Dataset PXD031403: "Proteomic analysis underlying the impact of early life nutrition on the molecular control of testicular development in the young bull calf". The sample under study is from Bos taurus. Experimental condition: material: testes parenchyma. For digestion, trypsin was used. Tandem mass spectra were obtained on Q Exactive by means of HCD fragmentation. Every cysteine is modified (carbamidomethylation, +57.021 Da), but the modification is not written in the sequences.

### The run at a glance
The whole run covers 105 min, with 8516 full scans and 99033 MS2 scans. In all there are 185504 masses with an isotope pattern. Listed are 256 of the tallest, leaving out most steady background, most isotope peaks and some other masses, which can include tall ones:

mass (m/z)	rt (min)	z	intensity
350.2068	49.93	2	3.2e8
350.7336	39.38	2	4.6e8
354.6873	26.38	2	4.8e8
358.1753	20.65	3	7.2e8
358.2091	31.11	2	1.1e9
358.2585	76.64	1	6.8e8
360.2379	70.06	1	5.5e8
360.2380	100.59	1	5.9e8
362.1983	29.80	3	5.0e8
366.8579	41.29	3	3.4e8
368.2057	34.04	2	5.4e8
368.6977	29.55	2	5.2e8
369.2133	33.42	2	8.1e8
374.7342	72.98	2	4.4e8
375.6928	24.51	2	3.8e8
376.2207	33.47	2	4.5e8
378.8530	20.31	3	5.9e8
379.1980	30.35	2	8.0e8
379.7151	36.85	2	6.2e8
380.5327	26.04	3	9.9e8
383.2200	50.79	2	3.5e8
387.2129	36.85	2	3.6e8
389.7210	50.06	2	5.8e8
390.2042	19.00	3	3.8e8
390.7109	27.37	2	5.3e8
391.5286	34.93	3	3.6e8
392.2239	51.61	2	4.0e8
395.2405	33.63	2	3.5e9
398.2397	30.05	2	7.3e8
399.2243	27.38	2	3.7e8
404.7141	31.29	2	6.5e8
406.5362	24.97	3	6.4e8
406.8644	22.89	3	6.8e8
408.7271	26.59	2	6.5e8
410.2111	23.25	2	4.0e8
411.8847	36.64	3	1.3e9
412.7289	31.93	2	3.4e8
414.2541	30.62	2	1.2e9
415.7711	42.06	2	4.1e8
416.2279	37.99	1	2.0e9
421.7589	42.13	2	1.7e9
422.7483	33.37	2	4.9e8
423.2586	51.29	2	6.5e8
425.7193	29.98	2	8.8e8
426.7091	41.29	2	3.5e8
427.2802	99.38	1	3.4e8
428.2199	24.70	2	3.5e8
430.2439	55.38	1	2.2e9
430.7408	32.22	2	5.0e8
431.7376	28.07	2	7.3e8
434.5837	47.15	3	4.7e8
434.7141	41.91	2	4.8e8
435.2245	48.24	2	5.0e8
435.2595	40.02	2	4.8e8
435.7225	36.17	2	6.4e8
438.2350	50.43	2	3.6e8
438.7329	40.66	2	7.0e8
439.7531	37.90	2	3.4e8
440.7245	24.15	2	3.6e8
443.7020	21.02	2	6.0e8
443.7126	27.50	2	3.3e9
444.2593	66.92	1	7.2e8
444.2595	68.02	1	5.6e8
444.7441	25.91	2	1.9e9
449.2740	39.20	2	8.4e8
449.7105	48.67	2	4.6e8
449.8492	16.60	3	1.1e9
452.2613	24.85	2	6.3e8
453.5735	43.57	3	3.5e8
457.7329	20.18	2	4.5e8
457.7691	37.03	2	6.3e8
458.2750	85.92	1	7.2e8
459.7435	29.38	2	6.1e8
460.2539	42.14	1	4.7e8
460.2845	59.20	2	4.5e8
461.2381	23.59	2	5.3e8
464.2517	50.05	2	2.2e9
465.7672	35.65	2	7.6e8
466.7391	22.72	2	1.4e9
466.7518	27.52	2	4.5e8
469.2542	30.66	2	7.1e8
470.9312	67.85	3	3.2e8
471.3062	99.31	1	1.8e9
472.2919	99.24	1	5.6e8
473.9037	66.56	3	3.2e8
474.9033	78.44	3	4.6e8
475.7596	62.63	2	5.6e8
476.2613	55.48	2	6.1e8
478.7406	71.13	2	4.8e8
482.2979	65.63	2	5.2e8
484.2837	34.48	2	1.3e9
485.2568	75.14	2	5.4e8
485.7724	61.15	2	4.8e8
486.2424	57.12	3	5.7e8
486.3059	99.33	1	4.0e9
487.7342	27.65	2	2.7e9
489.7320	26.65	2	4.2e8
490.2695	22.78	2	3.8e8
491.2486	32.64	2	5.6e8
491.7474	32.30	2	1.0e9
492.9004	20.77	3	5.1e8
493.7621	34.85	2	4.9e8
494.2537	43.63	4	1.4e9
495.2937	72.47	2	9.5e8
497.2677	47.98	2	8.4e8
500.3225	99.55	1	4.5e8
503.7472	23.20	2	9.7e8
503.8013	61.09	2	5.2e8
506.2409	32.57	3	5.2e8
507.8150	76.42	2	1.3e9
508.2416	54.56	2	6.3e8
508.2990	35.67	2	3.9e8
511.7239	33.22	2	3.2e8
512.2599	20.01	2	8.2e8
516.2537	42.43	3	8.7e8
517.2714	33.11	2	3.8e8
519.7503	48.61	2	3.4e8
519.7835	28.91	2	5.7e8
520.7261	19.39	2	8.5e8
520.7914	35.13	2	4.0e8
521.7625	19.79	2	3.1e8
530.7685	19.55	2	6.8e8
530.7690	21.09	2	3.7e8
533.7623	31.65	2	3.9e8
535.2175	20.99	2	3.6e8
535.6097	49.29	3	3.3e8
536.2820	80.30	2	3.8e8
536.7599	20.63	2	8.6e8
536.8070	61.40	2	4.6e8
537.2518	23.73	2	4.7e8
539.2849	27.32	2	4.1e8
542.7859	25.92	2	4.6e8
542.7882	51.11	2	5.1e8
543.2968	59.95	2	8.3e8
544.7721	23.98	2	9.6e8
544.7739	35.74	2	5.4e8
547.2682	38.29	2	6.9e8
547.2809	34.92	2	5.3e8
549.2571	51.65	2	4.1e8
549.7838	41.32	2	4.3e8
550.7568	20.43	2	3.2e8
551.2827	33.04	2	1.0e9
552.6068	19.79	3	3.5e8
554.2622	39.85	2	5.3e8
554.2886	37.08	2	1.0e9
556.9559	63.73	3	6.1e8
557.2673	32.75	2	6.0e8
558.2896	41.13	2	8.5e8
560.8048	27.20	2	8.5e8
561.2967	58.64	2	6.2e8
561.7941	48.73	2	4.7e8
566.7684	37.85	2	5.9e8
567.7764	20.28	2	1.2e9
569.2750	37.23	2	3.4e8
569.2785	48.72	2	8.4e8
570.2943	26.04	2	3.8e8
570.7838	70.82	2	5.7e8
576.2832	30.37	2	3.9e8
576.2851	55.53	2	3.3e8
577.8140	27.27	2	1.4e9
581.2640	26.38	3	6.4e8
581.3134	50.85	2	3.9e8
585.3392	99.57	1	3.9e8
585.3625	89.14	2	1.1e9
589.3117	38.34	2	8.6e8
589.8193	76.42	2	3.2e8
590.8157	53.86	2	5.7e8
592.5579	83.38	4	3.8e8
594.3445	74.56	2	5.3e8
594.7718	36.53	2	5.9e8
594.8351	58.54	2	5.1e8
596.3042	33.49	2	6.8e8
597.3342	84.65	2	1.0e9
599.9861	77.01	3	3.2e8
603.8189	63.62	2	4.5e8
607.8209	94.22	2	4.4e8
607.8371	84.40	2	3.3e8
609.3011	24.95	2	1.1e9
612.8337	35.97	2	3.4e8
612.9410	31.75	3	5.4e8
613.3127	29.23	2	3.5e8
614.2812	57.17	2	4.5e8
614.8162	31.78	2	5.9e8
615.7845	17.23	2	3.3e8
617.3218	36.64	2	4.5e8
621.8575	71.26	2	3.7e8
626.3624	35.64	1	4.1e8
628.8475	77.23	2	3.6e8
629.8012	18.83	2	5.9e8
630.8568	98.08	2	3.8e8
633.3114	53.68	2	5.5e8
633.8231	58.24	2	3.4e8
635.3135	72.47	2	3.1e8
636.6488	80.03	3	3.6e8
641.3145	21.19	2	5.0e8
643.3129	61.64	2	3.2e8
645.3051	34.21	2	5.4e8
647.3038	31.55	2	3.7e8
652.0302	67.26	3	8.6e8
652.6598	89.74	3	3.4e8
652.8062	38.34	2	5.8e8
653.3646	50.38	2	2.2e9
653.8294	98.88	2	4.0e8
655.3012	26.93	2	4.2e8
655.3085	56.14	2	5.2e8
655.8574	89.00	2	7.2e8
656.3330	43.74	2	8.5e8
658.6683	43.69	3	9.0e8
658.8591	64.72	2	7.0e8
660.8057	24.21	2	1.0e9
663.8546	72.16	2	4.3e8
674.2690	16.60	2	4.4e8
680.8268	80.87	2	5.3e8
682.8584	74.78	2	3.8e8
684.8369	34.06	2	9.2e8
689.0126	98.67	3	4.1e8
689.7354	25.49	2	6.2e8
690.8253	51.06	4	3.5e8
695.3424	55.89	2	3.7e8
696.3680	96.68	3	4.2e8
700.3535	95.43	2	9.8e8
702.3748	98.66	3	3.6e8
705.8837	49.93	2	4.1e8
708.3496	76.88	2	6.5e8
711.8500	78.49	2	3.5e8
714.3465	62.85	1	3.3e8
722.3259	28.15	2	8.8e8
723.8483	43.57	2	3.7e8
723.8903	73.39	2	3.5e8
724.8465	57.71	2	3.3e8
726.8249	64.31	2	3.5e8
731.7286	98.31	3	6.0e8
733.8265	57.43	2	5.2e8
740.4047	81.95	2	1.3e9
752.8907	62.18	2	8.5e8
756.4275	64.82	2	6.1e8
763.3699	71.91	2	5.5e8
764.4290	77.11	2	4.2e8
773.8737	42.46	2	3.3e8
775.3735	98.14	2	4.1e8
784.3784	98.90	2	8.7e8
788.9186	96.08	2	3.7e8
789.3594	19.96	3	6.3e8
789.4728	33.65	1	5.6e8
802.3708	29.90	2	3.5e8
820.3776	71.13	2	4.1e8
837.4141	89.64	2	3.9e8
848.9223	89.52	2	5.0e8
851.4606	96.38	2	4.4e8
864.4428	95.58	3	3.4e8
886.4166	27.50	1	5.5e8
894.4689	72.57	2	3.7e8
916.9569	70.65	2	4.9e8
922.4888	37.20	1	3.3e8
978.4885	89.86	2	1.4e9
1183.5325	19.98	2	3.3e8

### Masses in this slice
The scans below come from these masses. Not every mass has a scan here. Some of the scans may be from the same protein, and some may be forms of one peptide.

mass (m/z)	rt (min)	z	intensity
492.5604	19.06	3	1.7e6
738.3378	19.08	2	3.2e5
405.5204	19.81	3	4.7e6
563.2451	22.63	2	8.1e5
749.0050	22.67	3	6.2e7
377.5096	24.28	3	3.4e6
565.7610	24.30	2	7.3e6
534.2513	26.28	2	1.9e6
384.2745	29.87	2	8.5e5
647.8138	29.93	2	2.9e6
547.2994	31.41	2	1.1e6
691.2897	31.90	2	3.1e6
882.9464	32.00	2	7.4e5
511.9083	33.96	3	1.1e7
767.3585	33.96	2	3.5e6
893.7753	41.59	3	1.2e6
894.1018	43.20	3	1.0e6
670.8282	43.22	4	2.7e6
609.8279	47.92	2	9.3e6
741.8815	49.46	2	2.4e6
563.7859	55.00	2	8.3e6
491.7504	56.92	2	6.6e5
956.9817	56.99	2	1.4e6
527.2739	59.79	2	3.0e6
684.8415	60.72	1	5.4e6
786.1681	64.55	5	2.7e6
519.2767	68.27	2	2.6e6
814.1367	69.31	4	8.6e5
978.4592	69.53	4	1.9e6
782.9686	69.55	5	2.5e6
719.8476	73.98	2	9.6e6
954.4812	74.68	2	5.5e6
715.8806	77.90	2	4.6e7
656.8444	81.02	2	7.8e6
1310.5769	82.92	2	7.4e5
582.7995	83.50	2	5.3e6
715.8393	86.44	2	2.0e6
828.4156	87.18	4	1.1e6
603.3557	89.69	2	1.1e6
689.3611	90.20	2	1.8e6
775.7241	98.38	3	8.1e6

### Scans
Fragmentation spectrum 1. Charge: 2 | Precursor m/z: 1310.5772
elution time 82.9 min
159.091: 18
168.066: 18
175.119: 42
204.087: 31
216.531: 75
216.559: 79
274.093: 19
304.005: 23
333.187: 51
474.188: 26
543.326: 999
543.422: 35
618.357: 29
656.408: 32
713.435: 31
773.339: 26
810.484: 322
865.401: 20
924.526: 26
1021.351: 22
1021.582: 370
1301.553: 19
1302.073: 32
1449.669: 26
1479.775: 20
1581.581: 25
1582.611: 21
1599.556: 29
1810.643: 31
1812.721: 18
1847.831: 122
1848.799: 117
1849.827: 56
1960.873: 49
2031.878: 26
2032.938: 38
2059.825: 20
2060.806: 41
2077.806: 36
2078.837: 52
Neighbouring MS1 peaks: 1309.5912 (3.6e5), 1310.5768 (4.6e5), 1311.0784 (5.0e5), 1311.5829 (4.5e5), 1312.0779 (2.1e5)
Annotation: -
Top candidate: no reliable match

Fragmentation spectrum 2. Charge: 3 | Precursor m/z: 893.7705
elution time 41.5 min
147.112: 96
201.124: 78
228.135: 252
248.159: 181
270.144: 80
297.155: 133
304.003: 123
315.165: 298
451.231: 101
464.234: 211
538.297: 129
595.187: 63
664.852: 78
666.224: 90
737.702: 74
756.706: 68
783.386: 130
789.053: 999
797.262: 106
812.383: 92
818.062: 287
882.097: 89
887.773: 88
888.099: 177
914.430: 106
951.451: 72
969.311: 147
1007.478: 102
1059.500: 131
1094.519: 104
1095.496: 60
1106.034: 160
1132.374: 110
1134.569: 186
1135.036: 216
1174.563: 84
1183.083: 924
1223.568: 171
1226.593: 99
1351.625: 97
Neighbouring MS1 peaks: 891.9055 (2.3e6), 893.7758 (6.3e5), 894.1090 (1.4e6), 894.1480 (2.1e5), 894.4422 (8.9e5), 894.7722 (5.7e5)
Annotation:
147.112	y1
248.159	y2
464.234	y4
1007.478	y9
1094.519	y10
1223.568	y11
1351.625	y12
914.430	y16++
1106.034	y20++
1134.569	y21++
1183.083	y22++
1226.593	y23++
818.062	y23+++
228.135	b3
315.165	b4
664.852	b14++
1174.563	y22-NH3++
297.155	b4-H2O
451.231	b6-H2O
887.773	parent-H2O+++
888.099	parent-NH3+++
201.124	internal LS
538.297	internal PGPSAK
Top candidate: GGLSPGPSAKPEHLQESNGCLVSETK
Chance of being right: 90%
Source protein: Starch-binding domain-containing protein 1 (STBD1, E1BAJ4)

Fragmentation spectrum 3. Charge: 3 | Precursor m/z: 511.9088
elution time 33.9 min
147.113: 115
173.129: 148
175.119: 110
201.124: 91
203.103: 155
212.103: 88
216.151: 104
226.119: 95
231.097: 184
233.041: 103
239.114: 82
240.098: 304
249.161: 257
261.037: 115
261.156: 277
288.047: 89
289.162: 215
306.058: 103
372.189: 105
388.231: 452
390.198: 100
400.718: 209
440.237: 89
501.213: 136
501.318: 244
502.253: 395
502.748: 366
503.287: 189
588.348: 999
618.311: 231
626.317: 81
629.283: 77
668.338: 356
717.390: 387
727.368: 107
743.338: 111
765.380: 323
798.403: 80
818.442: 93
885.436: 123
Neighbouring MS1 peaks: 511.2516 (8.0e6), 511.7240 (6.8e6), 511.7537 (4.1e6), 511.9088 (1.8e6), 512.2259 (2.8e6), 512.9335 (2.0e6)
Annotation:
175.119	y1
440.237	y3
626.317	y4
727.368	y5
798.403	y6
885.436	y7
629.283	y10++
249.161	a2
Top candidate: YLEDQSATWHQR
Chance of being right: 90%
Source protein: Fetal and adult testis-expressed transcript protein homolog (FATE1, Q95LA0)

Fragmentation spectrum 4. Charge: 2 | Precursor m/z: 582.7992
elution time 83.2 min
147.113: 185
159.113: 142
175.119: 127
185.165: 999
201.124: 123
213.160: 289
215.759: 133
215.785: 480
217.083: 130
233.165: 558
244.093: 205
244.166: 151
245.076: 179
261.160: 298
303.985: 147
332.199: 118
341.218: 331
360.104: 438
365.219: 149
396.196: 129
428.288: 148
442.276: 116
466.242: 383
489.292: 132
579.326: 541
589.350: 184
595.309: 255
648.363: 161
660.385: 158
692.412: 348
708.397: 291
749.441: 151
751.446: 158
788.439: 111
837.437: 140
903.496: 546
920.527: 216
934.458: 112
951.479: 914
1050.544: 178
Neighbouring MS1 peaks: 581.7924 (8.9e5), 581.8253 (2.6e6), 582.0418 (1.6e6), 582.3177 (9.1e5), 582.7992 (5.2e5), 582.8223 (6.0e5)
Annotation:
175.119	y1
466.242	y4
579.326	y5
692.412	y6
920.527	y8
245.076	b2
360.104	b3
903.496	y8-NH3
217.083	a2
Top candidate: DEDLLLGSFR
Chance of being right: 99%
Source protein: Fetal and adult testis-expressed transcript protein homolog (FATE1, Q95LA0)

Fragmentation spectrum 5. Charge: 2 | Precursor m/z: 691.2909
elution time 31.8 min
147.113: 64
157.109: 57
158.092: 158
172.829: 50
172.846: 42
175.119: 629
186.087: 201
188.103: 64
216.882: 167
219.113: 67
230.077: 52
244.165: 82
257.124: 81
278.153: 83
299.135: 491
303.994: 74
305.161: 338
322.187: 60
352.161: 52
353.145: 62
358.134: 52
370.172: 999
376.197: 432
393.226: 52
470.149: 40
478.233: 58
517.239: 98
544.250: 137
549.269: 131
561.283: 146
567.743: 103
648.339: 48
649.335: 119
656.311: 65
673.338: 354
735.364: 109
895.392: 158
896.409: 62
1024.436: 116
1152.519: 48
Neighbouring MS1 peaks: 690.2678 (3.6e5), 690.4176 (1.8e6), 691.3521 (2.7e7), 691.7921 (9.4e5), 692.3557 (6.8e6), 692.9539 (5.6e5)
Annotation:
147.113	y1
278.153	y2
478.233	y4
549.269	y5
648.339	y6
735.364	y7
895.392	y8
1024.436	y9
1152.519	y10
230.077	b2
358.134	b3
567.743	y10-H2O++
470.149	b4-NH3
Top candidate: DNQECSVAAEMK
Chance of being right: 99%
Source protein: Fetal and adult testis-expressed transcript protein homolog (FATE1, Q95LA0)

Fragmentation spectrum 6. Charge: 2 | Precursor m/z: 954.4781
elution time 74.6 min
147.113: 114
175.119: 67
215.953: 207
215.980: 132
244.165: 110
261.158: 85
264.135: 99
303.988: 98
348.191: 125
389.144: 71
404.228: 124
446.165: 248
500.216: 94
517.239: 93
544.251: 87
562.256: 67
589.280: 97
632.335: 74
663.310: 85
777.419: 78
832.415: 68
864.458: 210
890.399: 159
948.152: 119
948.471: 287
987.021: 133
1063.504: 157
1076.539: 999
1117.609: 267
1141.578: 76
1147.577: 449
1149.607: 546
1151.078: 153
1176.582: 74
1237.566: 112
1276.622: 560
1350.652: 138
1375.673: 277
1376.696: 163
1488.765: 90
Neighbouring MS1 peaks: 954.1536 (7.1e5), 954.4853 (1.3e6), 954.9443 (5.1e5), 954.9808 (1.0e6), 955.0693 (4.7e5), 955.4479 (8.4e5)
Annotation:
175.119	y1
777.419	y7
864.458	y8
1076.539	y10
1147.577	y11
1276.622	y12
1375.673	y13
1488.765	y14
632.335	b6
832.415	b8
348.191	internal SFL
Top candidate: GQSFLVEAPDSPATVAYR
Chance of being right: 90%
Source protein: Cytosolic Fe-S cluster assembly factor NUBP1 (NUBP1, Q24K00)

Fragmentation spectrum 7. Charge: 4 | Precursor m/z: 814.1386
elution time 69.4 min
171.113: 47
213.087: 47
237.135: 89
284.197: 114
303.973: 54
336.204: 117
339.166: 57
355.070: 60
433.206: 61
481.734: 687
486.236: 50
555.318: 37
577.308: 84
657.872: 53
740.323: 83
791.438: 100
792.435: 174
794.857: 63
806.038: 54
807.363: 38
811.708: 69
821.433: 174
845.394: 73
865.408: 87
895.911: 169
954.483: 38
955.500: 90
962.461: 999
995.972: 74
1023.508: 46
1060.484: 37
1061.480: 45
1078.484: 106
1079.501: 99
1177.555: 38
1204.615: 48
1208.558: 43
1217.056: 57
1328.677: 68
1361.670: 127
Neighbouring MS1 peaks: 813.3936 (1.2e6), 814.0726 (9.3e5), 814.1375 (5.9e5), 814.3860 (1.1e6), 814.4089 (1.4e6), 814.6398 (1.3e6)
Annotation:
845.394	y16++
895.911	y17++
995.972	y19++
1060.484	y20++
1217.056	y23++
811.708	y23+++
237.135	b2
336.204	b3
577.308	b6
821.433	b8
171.113	y2-H2O
339.166	internal PSGP
486.236	internal PSGPF
Top candidate: VHVPSGPFPDTESLTTSETGNSDISRHESLG
Chance of being right: 90%
Source protein: Starch-binding domain-containing protein 1 (STBD1, E1BAJ4)

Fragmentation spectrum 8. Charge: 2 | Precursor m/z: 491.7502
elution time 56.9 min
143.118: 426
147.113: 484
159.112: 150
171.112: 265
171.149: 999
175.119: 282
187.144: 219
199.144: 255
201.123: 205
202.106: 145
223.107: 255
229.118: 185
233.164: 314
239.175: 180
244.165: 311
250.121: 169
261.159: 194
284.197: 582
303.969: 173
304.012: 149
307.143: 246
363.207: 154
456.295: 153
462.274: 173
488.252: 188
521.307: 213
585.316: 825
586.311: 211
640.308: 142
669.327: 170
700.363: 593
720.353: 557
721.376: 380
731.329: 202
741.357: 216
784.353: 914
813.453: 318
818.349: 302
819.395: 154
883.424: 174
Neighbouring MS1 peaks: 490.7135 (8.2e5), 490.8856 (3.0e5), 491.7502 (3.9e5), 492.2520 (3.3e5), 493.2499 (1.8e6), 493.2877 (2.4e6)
Annotation:
147.113	y1
669.327	y5
784.353	y6
883.424	y7
199.144	b2
720.353	y6-CH4SO
171.149	a2
Top candidate: VVDLDM[Oxidation]FK
Chance of being right: 99%
Source protein: Prolyl endopeptidase (PREPL, F1MZK8)

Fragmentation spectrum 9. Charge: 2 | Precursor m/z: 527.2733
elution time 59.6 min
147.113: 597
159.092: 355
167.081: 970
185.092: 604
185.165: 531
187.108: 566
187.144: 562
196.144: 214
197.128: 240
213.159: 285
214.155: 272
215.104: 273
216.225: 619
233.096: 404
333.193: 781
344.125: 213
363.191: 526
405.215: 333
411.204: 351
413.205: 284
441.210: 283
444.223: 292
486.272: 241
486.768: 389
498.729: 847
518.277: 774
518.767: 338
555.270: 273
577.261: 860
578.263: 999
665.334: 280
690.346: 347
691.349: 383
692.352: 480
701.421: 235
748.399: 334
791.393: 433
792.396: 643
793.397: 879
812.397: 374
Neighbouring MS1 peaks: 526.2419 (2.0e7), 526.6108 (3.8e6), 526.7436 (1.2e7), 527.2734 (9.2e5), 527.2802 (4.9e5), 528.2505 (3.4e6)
Annotation:
405.215	y3
665.334	y5
812.397	y6
748.399	y6-CH4SO
214.155	a2
518.277	parent-H2O++
518.767	parent-NH3++
Top candidate: QLFM[Oxidation]ITER
Chance of being right: 90%
Source protein: Fetal and adult testis-expressed transcript protein homolog (FATE1, Q95LA0)

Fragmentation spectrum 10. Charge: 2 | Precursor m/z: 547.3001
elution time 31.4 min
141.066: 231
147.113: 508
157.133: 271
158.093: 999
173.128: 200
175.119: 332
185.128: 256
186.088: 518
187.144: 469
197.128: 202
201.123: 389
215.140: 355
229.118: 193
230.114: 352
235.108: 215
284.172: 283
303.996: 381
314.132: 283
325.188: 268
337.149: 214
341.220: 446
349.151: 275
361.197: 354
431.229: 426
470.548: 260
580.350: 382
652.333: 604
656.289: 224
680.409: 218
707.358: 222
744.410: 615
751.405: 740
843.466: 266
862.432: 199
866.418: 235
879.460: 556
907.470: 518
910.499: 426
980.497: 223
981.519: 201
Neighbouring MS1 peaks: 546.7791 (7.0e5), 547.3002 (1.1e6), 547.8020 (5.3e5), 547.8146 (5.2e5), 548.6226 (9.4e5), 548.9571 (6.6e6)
Annotation:
147.113	y1
652.333	y6
751.405	y7
879.460	y8
215.140	b2
862.432	y8-NH3
431.229	y8-H2O++
197.128	b2-H2O
325.188	b3-H2O
187.144	a2
Top candidate: ITQVSM[Oxidation]ASLK
Chance of being right: 99%
Source protein: Exocyst complex component 2 (EXOC2, E1BDW9)

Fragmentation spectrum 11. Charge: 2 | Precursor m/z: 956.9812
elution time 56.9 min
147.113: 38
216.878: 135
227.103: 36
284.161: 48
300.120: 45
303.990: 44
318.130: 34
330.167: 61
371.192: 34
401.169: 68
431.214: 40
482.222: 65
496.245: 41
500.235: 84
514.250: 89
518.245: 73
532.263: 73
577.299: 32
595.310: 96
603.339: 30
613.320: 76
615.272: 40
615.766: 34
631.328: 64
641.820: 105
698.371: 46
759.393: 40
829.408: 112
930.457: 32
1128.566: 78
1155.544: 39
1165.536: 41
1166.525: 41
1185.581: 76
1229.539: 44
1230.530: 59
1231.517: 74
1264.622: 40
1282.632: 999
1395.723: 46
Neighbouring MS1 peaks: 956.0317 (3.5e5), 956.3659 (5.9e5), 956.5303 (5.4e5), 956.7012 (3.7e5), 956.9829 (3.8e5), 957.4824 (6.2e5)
Annotation:
147.113	y1
829.408	y7
930.457	y8
1128.566	y10
1185.581	y11
641.820	y12++
1395.723	y13
698.371	y13++
518.245	b5
631.328	b6
284.161	b3-H2O
371.192	b4-H2O
500.235	b5-H2O
613.320	b6-H2O
603.339	a6
300.120	internal TSE-H2O
318.130	internal TSE
330.167	internal SEL
431.214	internal TSEL
Top candidate: VTTSELPGPTTPTYSYAK
Chance of being right: 90%
Source protein: CTTNBP2 N-terminal like (CTTNBP2NL, F1MUH9)

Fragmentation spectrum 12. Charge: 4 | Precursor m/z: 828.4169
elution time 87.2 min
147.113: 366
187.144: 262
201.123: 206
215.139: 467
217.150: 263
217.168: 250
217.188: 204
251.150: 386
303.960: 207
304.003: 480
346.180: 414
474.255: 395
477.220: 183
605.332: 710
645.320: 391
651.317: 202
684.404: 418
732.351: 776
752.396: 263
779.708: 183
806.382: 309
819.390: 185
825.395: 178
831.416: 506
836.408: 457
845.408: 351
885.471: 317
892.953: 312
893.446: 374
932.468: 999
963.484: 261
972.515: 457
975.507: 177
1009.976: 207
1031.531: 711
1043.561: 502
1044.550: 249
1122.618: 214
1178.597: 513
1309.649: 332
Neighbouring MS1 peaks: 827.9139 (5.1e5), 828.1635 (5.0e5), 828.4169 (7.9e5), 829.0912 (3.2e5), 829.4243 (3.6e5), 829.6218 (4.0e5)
Annotation:
147.113	y1
684.404	y6
885.471	y8
972.515	y9
1043.561	y10
806.382	y22+++
251.150	b2
845.408	b15++
779.708	b21+++
1309.649	b12-NH3
836.408	b15-H2O++
892.953	b16-H2O++
893.446	b16-NH3++
1009.976	b18-H2O++
Top candidate: LHVDGQELPHSLFESIM[Oxidation]STQASSNPNNVLK with an M+2 precursor
Chance of being right: 85%
Also possible: something unlisted, 15%
Source protein: Phosphoribosylformylglycinamidine synthase (PFAS, F1N4K1)

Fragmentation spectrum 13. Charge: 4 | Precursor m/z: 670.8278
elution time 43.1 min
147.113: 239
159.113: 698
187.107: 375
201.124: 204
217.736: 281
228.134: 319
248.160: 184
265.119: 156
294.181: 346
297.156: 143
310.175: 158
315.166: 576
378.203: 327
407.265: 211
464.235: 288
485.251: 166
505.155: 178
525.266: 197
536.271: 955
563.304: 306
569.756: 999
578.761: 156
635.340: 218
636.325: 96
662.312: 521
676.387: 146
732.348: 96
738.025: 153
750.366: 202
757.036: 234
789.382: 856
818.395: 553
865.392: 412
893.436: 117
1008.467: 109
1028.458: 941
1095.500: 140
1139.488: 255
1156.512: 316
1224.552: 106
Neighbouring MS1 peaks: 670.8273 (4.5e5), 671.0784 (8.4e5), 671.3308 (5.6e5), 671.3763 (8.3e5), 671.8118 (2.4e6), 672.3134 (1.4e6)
Relative to scan 2, the neutral mass is about 0.99 Da heavier. Shared peaks include that scan's b3, b4, y1, y2 and y4. Moved by the same mass, divided by the ion's charge: that scan's y9 to 1008.467, y10 to 1095.500, y11 to 1224.552, y23+++ to 818.395.
Annotation:
147.113	y1
248.160	y2
464.235	y4
563.304	y5
676.387	y6
893.436	y8
1008.467	y9
1095.500	y10
1224.552	y11
738.025	y20+++
757.036	y21+++
789.382	y22+++
818.395	y23+++
228.134	b3
315.166	b4
297.156	b4-H2O
Top candidate: GGLSPGPSAKPEHLQESN[Deamidated]GCLVSETK
Chance of being right: 99%
Source protein: Starch-binding domain-containing protein 1 (STBD1, E1BAJ4)

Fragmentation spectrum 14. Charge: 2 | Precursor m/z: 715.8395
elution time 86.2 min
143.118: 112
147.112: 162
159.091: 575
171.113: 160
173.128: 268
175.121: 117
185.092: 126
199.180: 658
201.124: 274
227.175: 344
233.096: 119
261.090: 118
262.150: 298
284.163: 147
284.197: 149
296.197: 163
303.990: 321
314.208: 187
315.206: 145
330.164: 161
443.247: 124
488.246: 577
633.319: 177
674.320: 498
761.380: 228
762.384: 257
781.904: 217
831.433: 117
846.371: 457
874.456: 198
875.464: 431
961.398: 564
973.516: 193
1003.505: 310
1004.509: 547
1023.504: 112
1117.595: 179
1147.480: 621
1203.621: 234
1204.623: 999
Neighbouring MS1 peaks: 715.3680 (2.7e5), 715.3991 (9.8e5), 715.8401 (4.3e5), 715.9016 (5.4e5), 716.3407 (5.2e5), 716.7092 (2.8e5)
Annotation:
175.121	y1
262.150	y2
488.246	y4
674.320	y5
846.371	y7
961.398	y8
1147.480	y9
171.113	b2
284.197	b3
143.118	a2
159.091	imm. W
Top candidate: LGIWDGDWPESR
Chance of being right: 99%
Source protein: IgG receptor FcRn large subunit p51 (FCGRT, F6R592)
Likely also present: LLSLELQEELSR, charge 2, m/z 715.40; its peaks: b2 227.175, b3 314.208, y5 633.319, y6 761.380, y7 874.456, y8 1003.505, y10 1203.621

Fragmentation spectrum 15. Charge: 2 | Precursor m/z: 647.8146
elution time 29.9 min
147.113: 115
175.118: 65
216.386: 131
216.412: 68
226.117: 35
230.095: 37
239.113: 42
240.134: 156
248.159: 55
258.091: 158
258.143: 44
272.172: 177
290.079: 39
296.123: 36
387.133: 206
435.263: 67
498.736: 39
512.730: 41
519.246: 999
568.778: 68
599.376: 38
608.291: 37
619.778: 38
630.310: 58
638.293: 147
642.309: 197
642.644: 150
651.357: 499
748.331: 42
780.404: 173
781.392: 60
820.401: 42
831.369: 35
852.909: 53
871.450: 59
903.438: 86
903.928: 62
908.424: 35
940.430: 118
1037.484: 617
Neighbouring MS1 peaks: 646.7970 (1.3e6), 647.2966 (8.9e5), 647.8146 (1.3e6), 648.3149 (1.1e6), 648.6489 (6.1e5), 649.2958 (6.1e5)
Annotation:
175.118	y1
272.172	y2
651.357	y7
780.404	y8
940.430	y9
1037.484	y10
519.246	y10++
568.778	y11++
258.143	b3
240.134	b3-H2O
226.117	internal GPA
230.095	internal PC-CO
258.091	internal PC
290.079	internal CE
387.133	internal PCE
Top candidate: ASVPCEPGGPAPR
Chance of being right: 99%
Source protein: Phosphoribosylformylglycinamidine synthase (PFAS, F1N4K1)

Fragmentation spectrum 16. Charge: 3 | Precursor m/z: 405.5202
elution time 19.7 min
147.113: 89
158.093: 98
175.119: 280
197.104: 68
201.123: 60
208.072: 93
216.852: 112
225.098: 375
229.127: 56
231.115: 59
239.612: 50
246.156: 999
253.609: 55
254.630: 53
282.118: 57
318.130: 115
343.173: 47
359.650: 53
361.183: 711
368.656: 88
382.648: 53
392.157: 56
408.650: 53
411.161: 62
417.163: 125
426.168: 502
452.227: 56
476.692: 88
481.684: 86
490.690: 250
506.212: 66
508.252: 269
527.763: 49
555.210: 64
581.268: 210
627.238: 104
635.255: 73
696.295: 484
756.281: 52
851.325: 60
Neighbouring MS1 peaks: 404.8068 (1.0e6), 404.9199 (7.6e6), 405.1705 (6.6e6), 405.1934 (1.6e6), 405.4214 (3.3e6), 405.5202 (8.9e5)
Annotation:
147.113	y1
527.763	y10++
Top candidate: CGAEDHVEAVK
Chance of being right: 60%
Also possible: something unlisted, 40%
Source protein: Alanyl-tRNA editing protein Aarsd1 (AARSD1, Q32LK1), if the peptide is right

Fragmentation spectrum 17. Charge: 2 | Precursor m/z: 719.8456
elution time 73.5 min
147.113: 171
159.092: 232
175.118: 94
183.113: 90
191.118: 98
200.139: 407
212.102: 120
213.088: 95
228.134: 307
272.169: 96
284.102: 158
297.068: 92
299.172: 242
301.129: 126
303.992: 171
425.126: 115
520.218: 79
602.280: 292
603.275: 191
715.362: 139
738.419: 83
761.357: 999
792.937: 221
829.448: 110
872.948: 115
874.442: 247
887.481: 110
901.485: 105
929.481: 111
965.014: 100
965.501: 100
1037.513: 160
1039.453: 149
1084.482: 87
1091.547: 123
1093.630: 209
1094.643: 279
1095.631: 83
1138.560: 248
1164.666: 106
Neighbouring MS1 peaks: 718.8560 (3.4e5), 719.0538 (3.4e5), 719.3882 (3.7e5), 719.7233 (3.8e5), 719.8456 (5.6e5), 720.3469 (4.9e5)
Annotation:
175.118	y1
761.357	y6
874.442	y7
1037.513	y8
1138.560	y9
301.129	b2
284.102	b2-NH3
159.092	imm. W
Top candidate: WNTYIPLQ[Deamidated]CSR
Chance of being right: 90%
Source protein: Starch-binding domain-containing protein 1 (STBD1, E1BAJ4)

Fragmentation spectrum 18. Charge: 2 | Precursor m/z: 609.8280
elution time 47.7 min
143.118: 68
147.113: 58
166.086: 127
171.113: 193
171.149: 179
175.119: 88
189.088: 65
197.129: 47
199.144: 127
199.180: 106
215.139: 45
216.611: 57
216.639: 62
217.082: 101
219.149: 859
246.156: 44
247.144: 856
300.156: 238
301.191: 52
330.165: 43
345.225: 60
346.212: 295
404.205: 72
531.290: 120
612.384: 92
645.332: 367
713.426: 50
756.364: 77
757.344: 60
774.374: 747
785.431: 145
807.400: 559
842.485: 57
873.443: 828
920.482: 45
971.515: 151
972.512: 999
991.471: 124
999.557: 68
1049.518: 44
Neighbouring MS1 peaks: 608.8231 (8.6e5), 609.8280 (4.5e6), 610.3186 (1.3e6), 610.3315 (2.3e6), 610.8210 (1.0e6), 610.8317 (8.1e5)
Annotation:
175.119	y1
246.156	y2
345.225	y3
531.290	y5
645.332	y6
774.374	y7
873.443	y8
972.512	y9
247.144	b2
346.212	b3
756.364	y7-H2O
757.344	y7-NH3
219.149	a2
143.118	internal VA-CO
171.113	internal VA
171.149	internal VV-CO
199.144	internal VV
300.156	internal EVA
Top candidate: FVVVENGEVAR
Chance of being right: 99%
Source protein: Starch-binding domain-containing protein 1 (STBD1, E1BAJ4)

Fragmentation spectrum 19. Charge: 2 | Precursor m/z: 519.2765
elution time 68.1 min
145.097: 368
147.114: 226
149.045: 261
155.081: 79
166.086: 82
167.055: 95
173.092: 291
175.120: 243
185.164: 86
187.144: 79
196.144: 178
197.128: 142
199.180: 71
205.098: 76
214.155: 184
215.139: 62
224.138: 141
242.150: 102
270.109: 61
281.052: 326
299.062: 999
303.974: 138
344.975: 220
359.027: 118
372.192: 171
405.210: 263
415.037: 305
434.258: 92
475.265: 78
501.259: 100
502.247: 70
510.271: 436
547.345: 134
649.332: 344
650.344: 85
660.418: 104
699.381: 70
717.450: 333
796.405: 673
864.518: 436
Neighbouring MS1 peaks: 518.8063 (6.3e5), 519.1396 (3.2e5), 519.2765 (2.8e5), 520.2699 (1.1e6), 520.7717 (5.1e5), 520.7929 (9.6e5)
Against scan 9, this peptide measures about 15.99 Da lighter. Shared peaks include scan 9's y3. Shifted by that mass: scan 9's y5 to 649.332, y6 to 796.405.
Annotation:
175.120	y1
405.210	y3
649.332	y5
796.405	y6
242.150	b2
224.138	b2-H2O
372.192	b3-NH3
502.247	b4-H2O
214.155	a2
510.271	parent-H2O++
Top candidate: QLFMITER
Chance of being right: 98%
Source protein: Fetal and adult testis-expressed transcript protein homolog (FATE1, Q95LA0)

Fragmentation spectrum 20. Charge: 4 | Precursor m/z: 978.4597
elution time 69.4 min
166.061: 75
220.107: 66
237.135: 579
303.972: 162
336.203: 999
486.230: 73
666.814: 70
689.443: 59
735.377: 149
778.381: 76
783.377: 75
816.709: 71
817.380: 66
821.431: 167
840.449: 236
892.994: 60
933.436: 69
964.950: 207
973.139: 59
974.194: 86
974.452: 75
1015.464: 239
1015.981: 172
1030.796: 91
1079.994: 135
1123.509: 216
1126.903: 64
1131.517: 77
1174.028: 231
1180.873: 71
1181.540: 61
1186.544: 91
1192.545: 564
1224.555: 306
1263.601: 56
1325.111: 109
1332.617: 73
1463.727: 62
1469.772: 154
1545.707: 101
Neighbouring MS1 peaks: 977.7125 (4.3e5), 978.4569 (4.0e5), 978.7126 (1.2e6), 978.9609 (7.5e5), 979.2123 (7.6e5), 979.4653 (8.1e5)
Relative to scan 7, the neutral mass is about 657.28 Da heavier. Recurring here: scan 7's b2, b3 and b8. Moved by the same mass, divided by the ion's charge: scan 7's y16++ to 1174.028 (y22++ here), y17++ to 1224.555 (y23++ here), y23++ to 1545.707 (y29++ here), y23+++ to 1030.796 (y29+++ here).
Annotation:
933.436	y9
778.381	y14++
964.950	y18++
1015.464	y19++
1079.994	y20++
1123.509	y21++
1174.028	y22++
1224.555	y23++
816.709	y23+++
1545.707	y29++
1030.796	y29+++
1192.545	y34+++
237.135	b2
336.203	b3
821.431	b8
1263.601	b12
1463.727	b14
1181.540	y11-H2O
1332.617	b13-H2O
666.814	b13-H2O++
974.194	parent-NH3++++
974.452	parent-NH3++++ iso1
Top candidate: VHVPSGPFPDTESLTTSETGNSDISRHESLGSPMGER
Chance of being right: 90%
Source protein: Starch-binding domain-containing protein 1 (STBD1, E1BAJ4)

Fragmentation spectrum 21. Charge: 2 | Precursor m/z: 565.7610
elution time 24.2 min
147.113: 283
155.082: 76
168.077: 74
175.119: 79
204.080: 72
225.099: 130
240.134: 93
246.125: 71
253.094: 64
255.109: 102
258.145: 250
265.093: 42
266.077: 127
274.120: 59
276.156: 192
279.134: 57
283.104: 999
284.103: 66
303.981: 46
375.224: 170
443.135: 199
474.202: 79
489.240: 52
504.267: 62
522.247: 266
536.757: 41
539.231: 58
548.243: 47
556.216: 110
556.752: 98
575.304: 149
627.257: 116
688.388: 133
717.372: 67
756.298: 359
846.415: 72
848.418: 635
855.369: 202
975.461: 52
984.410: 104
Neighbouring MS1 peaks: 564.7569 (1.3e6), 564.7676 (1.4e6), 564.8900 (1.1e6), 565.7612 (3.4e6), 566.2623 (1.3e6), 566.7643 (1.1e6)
Annotation:
147.113	y1
276.156	y2
375.224	y3
504.267	y4
627.257	b5
756.298	b6
855.369	b7
984.410	b8
258.145	y2-H2O
556.752	parent-H2O++
Top candidate: NMFSFEVEK
Chance of being right: 90%
Source protein: Threonine--tRNA ligase 1, cytoplasmic (TARS1, Q3ZBV8)

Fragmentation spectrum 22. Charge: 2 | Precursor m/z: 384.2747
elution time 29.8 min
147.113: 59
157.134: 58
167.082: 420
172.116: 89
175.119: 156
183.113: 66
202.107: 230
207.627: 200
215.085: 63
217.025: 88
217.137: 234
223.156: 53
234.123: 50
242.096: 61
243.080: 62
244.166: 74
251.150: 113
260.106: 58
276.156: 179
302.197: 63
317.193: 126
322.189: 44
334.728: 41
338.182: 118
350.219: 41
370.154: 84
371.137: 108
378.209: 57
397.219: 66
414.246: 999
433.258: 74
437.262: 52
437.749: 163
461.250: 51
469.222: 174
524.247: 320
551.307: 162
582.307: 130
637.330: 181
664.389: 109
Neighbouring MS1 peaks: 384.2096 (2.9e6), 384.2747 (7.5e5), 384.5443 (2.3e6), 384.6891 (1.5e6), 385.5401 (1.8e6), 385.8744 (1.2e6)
Annotation: -
Top candidate: not identified

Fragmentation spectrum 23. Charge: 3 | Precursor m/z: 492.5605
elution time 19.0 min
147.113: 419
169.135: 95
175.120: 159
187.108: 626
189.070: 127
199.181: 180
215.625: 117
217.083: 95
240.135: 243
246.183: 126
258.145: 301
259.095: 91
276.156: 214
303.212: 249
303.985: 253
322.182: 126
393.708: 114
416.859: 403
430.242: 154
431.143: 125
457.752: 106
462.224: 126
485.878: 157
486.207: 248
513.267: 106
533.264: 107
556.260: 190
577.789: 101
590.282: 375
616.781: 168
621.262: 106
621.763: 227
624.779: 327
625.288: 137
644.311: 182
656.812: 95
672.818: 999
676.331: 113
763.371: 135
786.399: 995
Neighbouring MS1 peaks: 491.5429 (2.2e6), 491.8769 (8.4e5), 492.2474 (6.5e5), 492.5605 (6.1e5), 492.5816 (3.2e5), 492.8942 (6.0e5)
Annotation:
147.113	y1
276.156	y2
462.224	y4
533.264	y5
590.282	y6
786.399	y8
393.708	y8++
457.752	y9++
644.311	y12++
672.818	y13++
189.070	b2
258.145	y2-H2O
513.267	y10-H2O++
577.789	y11-H2O++
259.095	internal EE
431.143	internal GDEE
Top candidate: MGDEEKPVGAGEEK
Chance of being right: 99%
Source protein: Threonine--tRNA ligase 1, cytoplasmic (TARS1, Q3ZBV8)

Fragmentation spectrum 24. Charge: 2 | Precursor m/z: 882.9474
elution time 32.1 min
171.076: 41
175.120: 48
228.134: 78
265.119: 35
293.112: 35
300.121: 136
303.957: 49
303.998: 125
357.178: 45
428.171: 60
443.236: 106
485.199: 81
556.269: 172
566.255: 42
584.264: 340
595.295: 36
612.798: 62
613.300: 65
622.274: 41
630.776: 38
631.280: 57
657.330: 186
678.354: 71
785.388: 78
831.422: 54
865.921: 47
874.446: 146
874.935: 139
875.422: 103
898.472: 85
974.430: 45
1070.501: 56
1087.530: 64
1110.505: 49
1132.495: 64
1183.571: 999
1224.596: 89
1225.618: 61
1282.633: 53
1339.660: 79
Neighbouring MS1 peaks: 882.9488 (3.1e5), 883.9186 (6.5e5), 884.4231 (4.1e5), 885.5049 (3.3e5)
Annotation:
831.422	y8
1087.530	y10
1224.596	y11
612.798	y11++
228.134	b2
357.178	b3
678.354	b6
1070.501	y10-NH3
874.446	parent-NH3++
613.300	y11++ iso1
Top candidate: NLEALHQQSGPSEQVK
Chance of being right: 90%
Source protein: CTTNBP2 N-terminal like (CTTNBP2NL, F1MUH9)

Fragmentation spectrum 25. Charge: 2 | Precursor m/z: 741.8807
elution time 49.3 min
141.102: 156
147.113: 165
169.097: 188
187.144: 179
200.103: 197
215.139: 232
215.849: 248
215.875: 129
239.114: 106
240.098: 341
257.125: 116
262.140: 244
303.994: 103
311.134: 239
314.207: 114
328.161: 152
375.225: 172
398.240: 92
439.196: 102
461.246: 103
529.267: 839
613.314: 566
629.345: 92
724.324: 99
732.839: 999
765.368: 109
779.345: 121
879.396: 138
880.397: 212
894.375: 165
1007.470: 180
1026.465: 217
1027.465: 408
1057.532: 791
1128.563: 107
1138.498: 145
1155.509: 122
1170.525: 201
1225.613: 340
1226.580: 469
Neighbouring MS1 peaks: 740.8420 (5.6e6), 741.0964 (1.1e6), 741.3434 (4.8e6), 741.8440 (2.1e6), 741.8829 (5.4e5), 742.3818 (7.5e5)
Annotation:
461.246	y4
1057.532	y9
529.267	y9++
1128.563	y10
1225.613	y11
613.314	y11++
Top candidate: SGLPAPEEQLASQR
Chance of being right: 90%
Source protein: Endoplasmic reticulum transmembrane helix translocase (ATP13A1, F1MYA8)
Likely also present: TIVYLDGTAQSCR, charge 2, m/z 742.37; its peaks: b2 215.139, b3 314.207, y7 779.345, y8 894.375, y10 1170.525

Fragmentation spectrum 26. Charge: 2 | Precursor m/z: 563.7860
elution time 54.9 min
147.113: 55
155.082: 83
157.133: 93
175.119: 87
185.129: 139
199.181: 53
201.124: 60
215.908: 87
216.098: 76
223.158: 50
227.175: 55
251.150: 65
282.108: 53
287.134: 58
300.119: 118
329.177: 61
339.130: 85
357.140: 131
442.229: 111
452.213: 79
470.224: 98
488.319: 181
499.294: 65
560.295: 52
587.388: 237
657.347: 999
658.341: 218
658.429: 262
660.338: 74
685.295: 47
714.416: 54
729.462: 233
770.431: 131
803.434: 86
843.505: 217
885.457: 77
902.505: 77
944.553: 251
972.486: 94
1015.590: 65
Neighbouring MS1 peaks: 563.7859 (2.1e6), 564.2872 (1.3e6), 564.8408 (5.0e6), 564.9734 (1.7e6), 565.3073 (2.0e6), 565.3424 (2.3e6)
Annotation:
175.119	y1
560.295	y5
657.347	y6
329.177	y6++
770.431	y7
885.457	y8
972.486	y9
155.082	b2
357.140	b4
470.224	b5
339.130	b4-H2O
452.213	b5-H2O
442.229	a5
282.108	internal PSD-H2O
300.119	internal PSD
Top candidate: GPSDLPGAAWR
Chance of being right: 99%
Source protein: Starch-binding domain-containing protein 1 (STBD1, E1BAJ4)

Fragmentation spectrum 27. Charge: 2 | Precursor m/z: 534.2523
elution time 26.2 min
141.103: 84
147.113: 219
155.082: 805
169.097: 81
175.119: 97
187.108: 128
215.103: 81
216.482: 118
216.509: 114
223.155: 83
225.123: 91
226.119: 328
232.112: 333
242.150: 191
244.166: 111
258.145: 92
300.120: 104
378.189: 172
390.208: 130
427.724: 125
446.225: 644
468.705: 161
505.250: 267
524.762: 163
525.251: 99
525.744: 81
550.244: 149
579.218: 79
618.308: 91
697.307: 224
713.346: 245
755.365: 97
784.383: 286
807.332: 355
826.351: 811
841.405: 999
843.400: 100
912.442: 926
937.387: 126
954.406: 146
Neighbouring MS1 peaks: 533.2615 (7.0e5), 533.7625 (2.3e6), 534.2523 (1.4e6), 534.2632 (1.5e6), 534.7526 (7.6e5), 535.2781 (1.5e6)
Annotation:
175.119	y1
390.208	y3
550.244	y4
697.307	y5
826.351	y6
954.406	y7
242.150	b2
937.387	y7-NH3
468.705	y7-H2O++
225.123	b2-NH3
525.251	parent-H2O++
525.744	parent-NH3++
Top candidate: IQEFCSQR
Chance of being right: 99%
Source protein: Cytosolic Fe-S cluster assembly factor NUBP1 (NUBP1, Q24K00)

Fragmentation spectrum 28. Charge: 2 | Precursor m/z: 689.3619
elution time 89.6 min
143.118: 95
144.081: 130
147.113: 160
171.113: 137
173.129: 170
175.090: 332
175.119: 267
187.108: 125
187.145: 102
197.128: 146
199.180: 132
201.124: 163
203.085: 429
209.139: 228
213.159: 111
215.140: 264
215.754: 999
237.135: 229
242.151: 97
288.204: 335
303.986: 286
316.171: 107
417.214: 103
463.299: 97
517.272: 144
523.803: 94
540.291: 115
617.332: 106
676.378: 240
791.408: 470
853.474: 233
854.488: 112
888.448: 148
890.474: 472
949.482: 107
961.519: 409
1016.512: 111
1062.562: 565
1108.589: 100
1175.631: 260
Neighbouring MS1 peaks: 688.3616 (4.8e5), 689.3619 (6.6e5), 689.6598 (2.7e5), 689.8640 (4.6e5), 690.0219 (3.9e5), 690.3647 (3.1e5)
Annotation:
175.119	y1
676.378	y5
791.408	y6
890.474	y7
961.519	y8
1062.562	y9
1175.631	y10
203.085	b2
316.171	b3
417.214	b4
175.090	a2
143.118	internal AV-CO
171.113	internal AV
187.145	internal LT-CO
197.128	internal LT-H2O
215.140	internal LT
Top candidate: AMLTAVDWTLTR
Chance of being right: 99%
Source protein: Endoplasmic reticulum transmembrane helix translocase (ATP13A1, F1MYA8)

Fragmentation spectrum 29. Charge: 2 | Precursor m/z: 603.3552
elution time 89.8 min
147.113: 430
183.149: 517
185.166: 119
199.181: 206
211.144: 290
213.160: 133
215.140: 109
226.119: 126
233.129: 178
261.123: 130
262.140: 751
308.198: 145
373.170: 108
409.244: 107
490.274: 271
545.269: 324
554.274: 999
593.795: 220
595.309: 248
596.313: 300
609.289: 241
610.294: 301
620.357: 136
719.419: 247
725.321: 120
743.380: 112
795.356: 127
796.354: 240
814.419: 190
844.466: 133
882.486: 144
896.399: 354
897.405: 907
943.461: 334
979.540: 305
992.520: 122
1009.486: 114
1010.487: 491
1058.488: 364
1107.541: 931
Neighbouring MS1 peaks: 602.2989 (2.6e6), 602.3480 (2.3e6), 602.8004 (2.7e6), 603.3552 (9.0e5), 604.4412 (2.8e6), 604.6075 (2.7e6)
Annotation:
620.357	y5
719.419	y6
882.486	y7
979.540	y8
490.274	y8++
199.181	a2
Top candidate: LIPYVQVFAR
Chance of being right: 90%
Source protein: Endoplasmic reticulum transmembrane helix translocase (ATP13A1, F1MYA8)

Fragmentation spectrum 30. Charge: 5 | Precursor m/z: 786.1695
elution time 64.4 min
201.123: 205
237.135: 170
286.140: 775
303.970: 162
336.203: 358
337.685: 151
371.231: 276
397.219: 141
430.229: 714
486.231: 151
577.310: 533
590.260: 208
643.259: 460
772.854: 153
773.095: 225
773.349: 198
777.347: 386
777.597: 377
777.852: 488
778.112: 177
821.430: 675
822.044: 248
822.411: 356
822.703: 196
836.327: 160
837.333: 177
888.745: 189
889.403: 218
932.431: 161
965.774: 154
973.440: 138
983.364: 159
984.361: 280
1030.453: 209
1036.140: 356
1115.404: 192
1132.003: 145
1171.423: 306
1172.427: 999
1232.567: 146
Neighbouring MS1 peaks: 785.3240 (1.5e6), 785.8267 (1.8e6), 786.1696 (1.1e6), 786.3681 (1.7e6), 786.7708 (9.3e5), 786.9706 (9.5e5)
Against scan 20, this peptide measures about 16.00 Da heavier. Shared peaks include that scan's b2, b3 and b8. Shifted by that mass, divided by the ion's charge: that scan's y23++ to 1232.567, y23+++ to 822.044, y29+++ to 1036.140.
Annotation:
1232.567	y23++
822.044	y23+++
888.745	y25+++
1036.140	y29+++
237.135	b2
336.203	b3
577.310	b6
337.685	b7++
821.430	b8
Top candidate: VHVPSGPFPDTESLTTSETGNSDISRHESLGSPM[Oxidation]GER
Chance of being right: 60%
Also possible: something unlisted, 40%
Source protein: Starch-binding domain-containing protein 1 (STBD1, E1BAJ4), if the peptide is right
Likely also present: GLDIGMM[Oxidation]DMCPGEK, charge 2, m/z 785.33; its peaks: b3 286.140, y4 430.229, y5 590.260, y7 836.327, y8 983.364, y10 1171.423

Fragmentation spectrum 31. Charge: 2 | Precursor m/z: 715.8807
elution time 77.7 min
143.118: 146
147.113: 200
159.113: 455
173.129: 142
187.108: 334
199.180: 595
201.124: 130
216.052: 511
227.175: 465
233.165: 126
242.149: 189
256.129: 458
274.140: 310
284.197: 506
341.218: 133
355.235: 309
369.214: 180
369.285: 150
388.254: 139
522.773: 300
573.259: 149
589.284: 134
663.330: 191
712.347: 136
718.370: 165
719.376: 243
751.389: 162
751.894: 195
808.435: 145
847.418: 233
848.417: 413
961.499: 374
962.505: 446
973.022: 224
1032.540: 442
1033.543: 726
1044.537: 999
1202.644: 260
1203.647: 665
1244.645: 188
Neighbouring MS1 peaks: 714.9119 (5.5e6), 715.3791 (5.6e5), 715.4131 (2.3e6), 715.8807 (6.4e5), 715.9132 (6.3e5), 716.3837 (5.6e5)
Annotation:
147.113	y1
1044.537	y9
522.773	y9++
1244.645	y11
187.108	b2
274.140	b3
256.129	b3-H2O
369.214	b4-H2O
159.113	a2
Top candidate: SVSLPADTVVEWK
Chance of being right: 90%
Source protein: Starch-binding domain-containing protein 1 (STBD1, E1BAJ4)
Likely also present: ILGLAIESQDAGIK, charge 2, m/z 714.41; its peaks: b2 227.175, b3 284.197, y4 388.254, y7 718.370, y8 847.418

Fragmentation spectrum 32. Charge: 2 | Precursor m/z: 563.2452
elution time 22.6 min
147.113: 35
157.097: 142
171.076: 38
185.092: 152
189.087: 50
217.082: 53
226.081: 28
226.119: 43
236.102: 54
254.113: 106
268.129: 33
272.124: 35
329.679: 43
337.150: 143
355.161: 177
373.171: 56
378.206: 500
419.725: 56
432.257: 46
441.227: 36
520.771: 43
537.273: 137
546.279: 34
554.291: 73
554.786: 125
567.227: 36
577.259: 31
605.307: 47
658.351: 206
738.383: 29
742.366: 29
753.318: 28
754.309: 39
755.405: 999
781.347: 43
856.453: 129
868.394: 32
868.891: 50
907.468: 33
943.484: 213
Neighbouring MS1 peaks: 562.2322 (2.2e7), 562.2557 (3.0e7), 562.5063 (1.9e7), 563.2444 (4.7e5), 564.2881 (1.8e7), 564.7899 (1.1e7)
Annotation:
577.259	y5
781.347	y7
217.082	b2
189.087	a2
Top candidate: DTQGFGEESR
Chance of being right: 90%
Source protein: Small integral membrane protein 7 (SMIM7, Q3SZ97)

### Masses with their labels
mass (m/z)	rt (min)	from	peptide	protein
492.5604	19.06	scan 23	MGDEEKPVGAGEEK	TARS1
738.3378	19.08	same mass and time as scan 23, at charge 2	MGDEEKPVGAGEEK	TARS1
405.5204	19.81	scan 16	CGAEDHVEAVK (uncertain)	AARSD1, if the peptide is right
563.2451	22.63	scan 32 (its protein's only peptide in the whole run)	DTQGFGEESR	SMIM7 (rests on one peptide)
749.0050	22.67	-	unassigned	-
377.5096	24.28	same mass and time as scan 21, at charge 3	NMFSFEVEK	TARS1
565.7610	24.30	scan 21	NMFSFEVEK	TARS1
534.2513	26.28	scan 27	IQEFCSQR	NUBP1
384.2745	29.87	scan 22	unassigned	-
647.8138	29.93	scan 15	ASVPCEPGGPAPR	PFAS
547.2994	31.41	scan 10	ITQVSM[Oxidation]ASLK	EXOC2
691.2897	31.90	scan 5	DNQECSVAAEMK	FATE1
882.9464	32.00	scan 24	NLEALHQQSGPSEQVK	CTTNBP2NL
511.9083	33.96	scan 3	YLEDQSATWHQR	FATE1
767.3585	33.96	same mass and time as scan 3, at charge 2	YLEDQSATWHQR	FATE1
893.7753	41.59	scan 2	GGLSPGPSAKPEHLQESNGCLVSETK	STBD1
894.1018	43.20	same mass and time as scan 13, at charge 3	GGLSPGPSAKPEHLQESN[Deamidated]GCLVSETK	STBD1
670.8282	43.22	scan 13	GGLSPGPSAKPEHLQESN[Deamidated]GCLVSETK	STBD1
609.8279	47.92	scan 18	FVVVENGEVAR	STBD1
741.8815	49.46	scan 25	SGLPAPEEQLASQR	ATP13A1
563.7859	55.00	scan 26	GPSDLPGAAWR	STBD1
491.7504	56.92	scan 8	VVDLDM[Oxidation]FK	PREPL
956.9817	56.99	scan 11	VTTSELPGPTTPTYSYAK	CTTNBP2NL
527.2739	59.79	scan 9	QLFM[Oxidation]ITER	FATE1
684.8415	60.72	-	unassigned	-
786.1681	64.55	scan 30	VHVPSGPFPDTESLTTSETGNSDISRHESLGSPM[Oxidation]GER (uncertain)	STBD1, if the peptide is right
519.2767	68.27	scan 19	QLFMITER	FATE1
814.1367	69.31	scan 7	VHVPSGPFPDTESLTTSETGNSDISRHESLG	STBD1
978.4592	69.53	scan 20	VHVPSGPFPDTESLTTSETGNSDISRHESLGSPMGER	STBD1
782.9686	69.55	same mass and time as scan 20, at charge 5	VHVPSGPFPDTESLTTSETGNSDISRHESLGSPMGER	STBD1
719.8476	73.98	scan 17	WNTYIPLQ[Deamidated]CSR	STBD1
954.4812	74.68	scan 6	GQSFLVEAPDSPATVAYR	NUBP1
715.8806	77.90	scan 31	SVSLPADTVVEWK	STBD1
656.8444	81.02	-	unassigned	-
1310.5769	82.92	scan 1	unassigned	-
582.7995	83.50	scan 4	DEDLLLGSFR	FATE1
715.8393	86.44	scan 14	LGIWDGDWPESR	FCGRT
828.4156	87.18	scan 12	LHVDGQELPHSLFESIM[Oxidation]STQASSNPNNVLK with an M+2 precursor	PFAS
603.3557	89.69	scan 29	LIPYVQVFAR	ATP13A1
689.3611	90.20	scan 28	AMLTAVDWTLTR	ATP13A1
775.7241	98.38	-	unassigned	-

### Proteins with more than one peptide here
- Scans 2, 7, 13, 17, 18, 20, 26 and 31: 7 peptides of Starch-binding domain-containing protein 1 (STBD1, E1BAJ4). These scans cover residues 55-91, 107-143, 269-279 and 286-309 of its 334 residues. Scan 30 may belong here too.
- Scans 3, 4, 5, 9 and 19: 4 peptides of Fetal and adult testis-expressed transcript protein homolog (FATE1, Q95LA0). These scans cover residues 18-39, 137-144 and 147-158 of its 180 residues.
- Scans 6 and 27: 2 peptides of Cytosolic Fe-S cluster assembly factor NUBP1 (NUBP1, Q24K00). These scans cover residues 280-297 and 303-310 of its 320 residues.
- Scans 11 and 24: 2 peptides of CTTNBP2 N-terminal like (CTTNBP2NL, F1MUH9). These scans cover residues 276-291 and 330-347 of its 639 residues.
- Scans 12 and 15: 2 peptides of Phosphoribosylformylglycinamidine synthase (PFAS, F1N4K1). These scans cover residues 268-297 and 1081-1093 of its 1367 residues.
- Scans 21 and 23: 2 peptides of Threonine--tRNA ligase 1, cytoplasmic (TARS1, Q3ZBV8). These scans cover residues 13-26 and 395-403 of its 723 residues.
- Scans 25, 28 and 29: 3 peptides of Endoplasmic reticulum transmembrane helix translocase (ATP13A1, F1MYA8). These scans cover residues 588-599, 825-834 and 913-926 of its 1199 residues.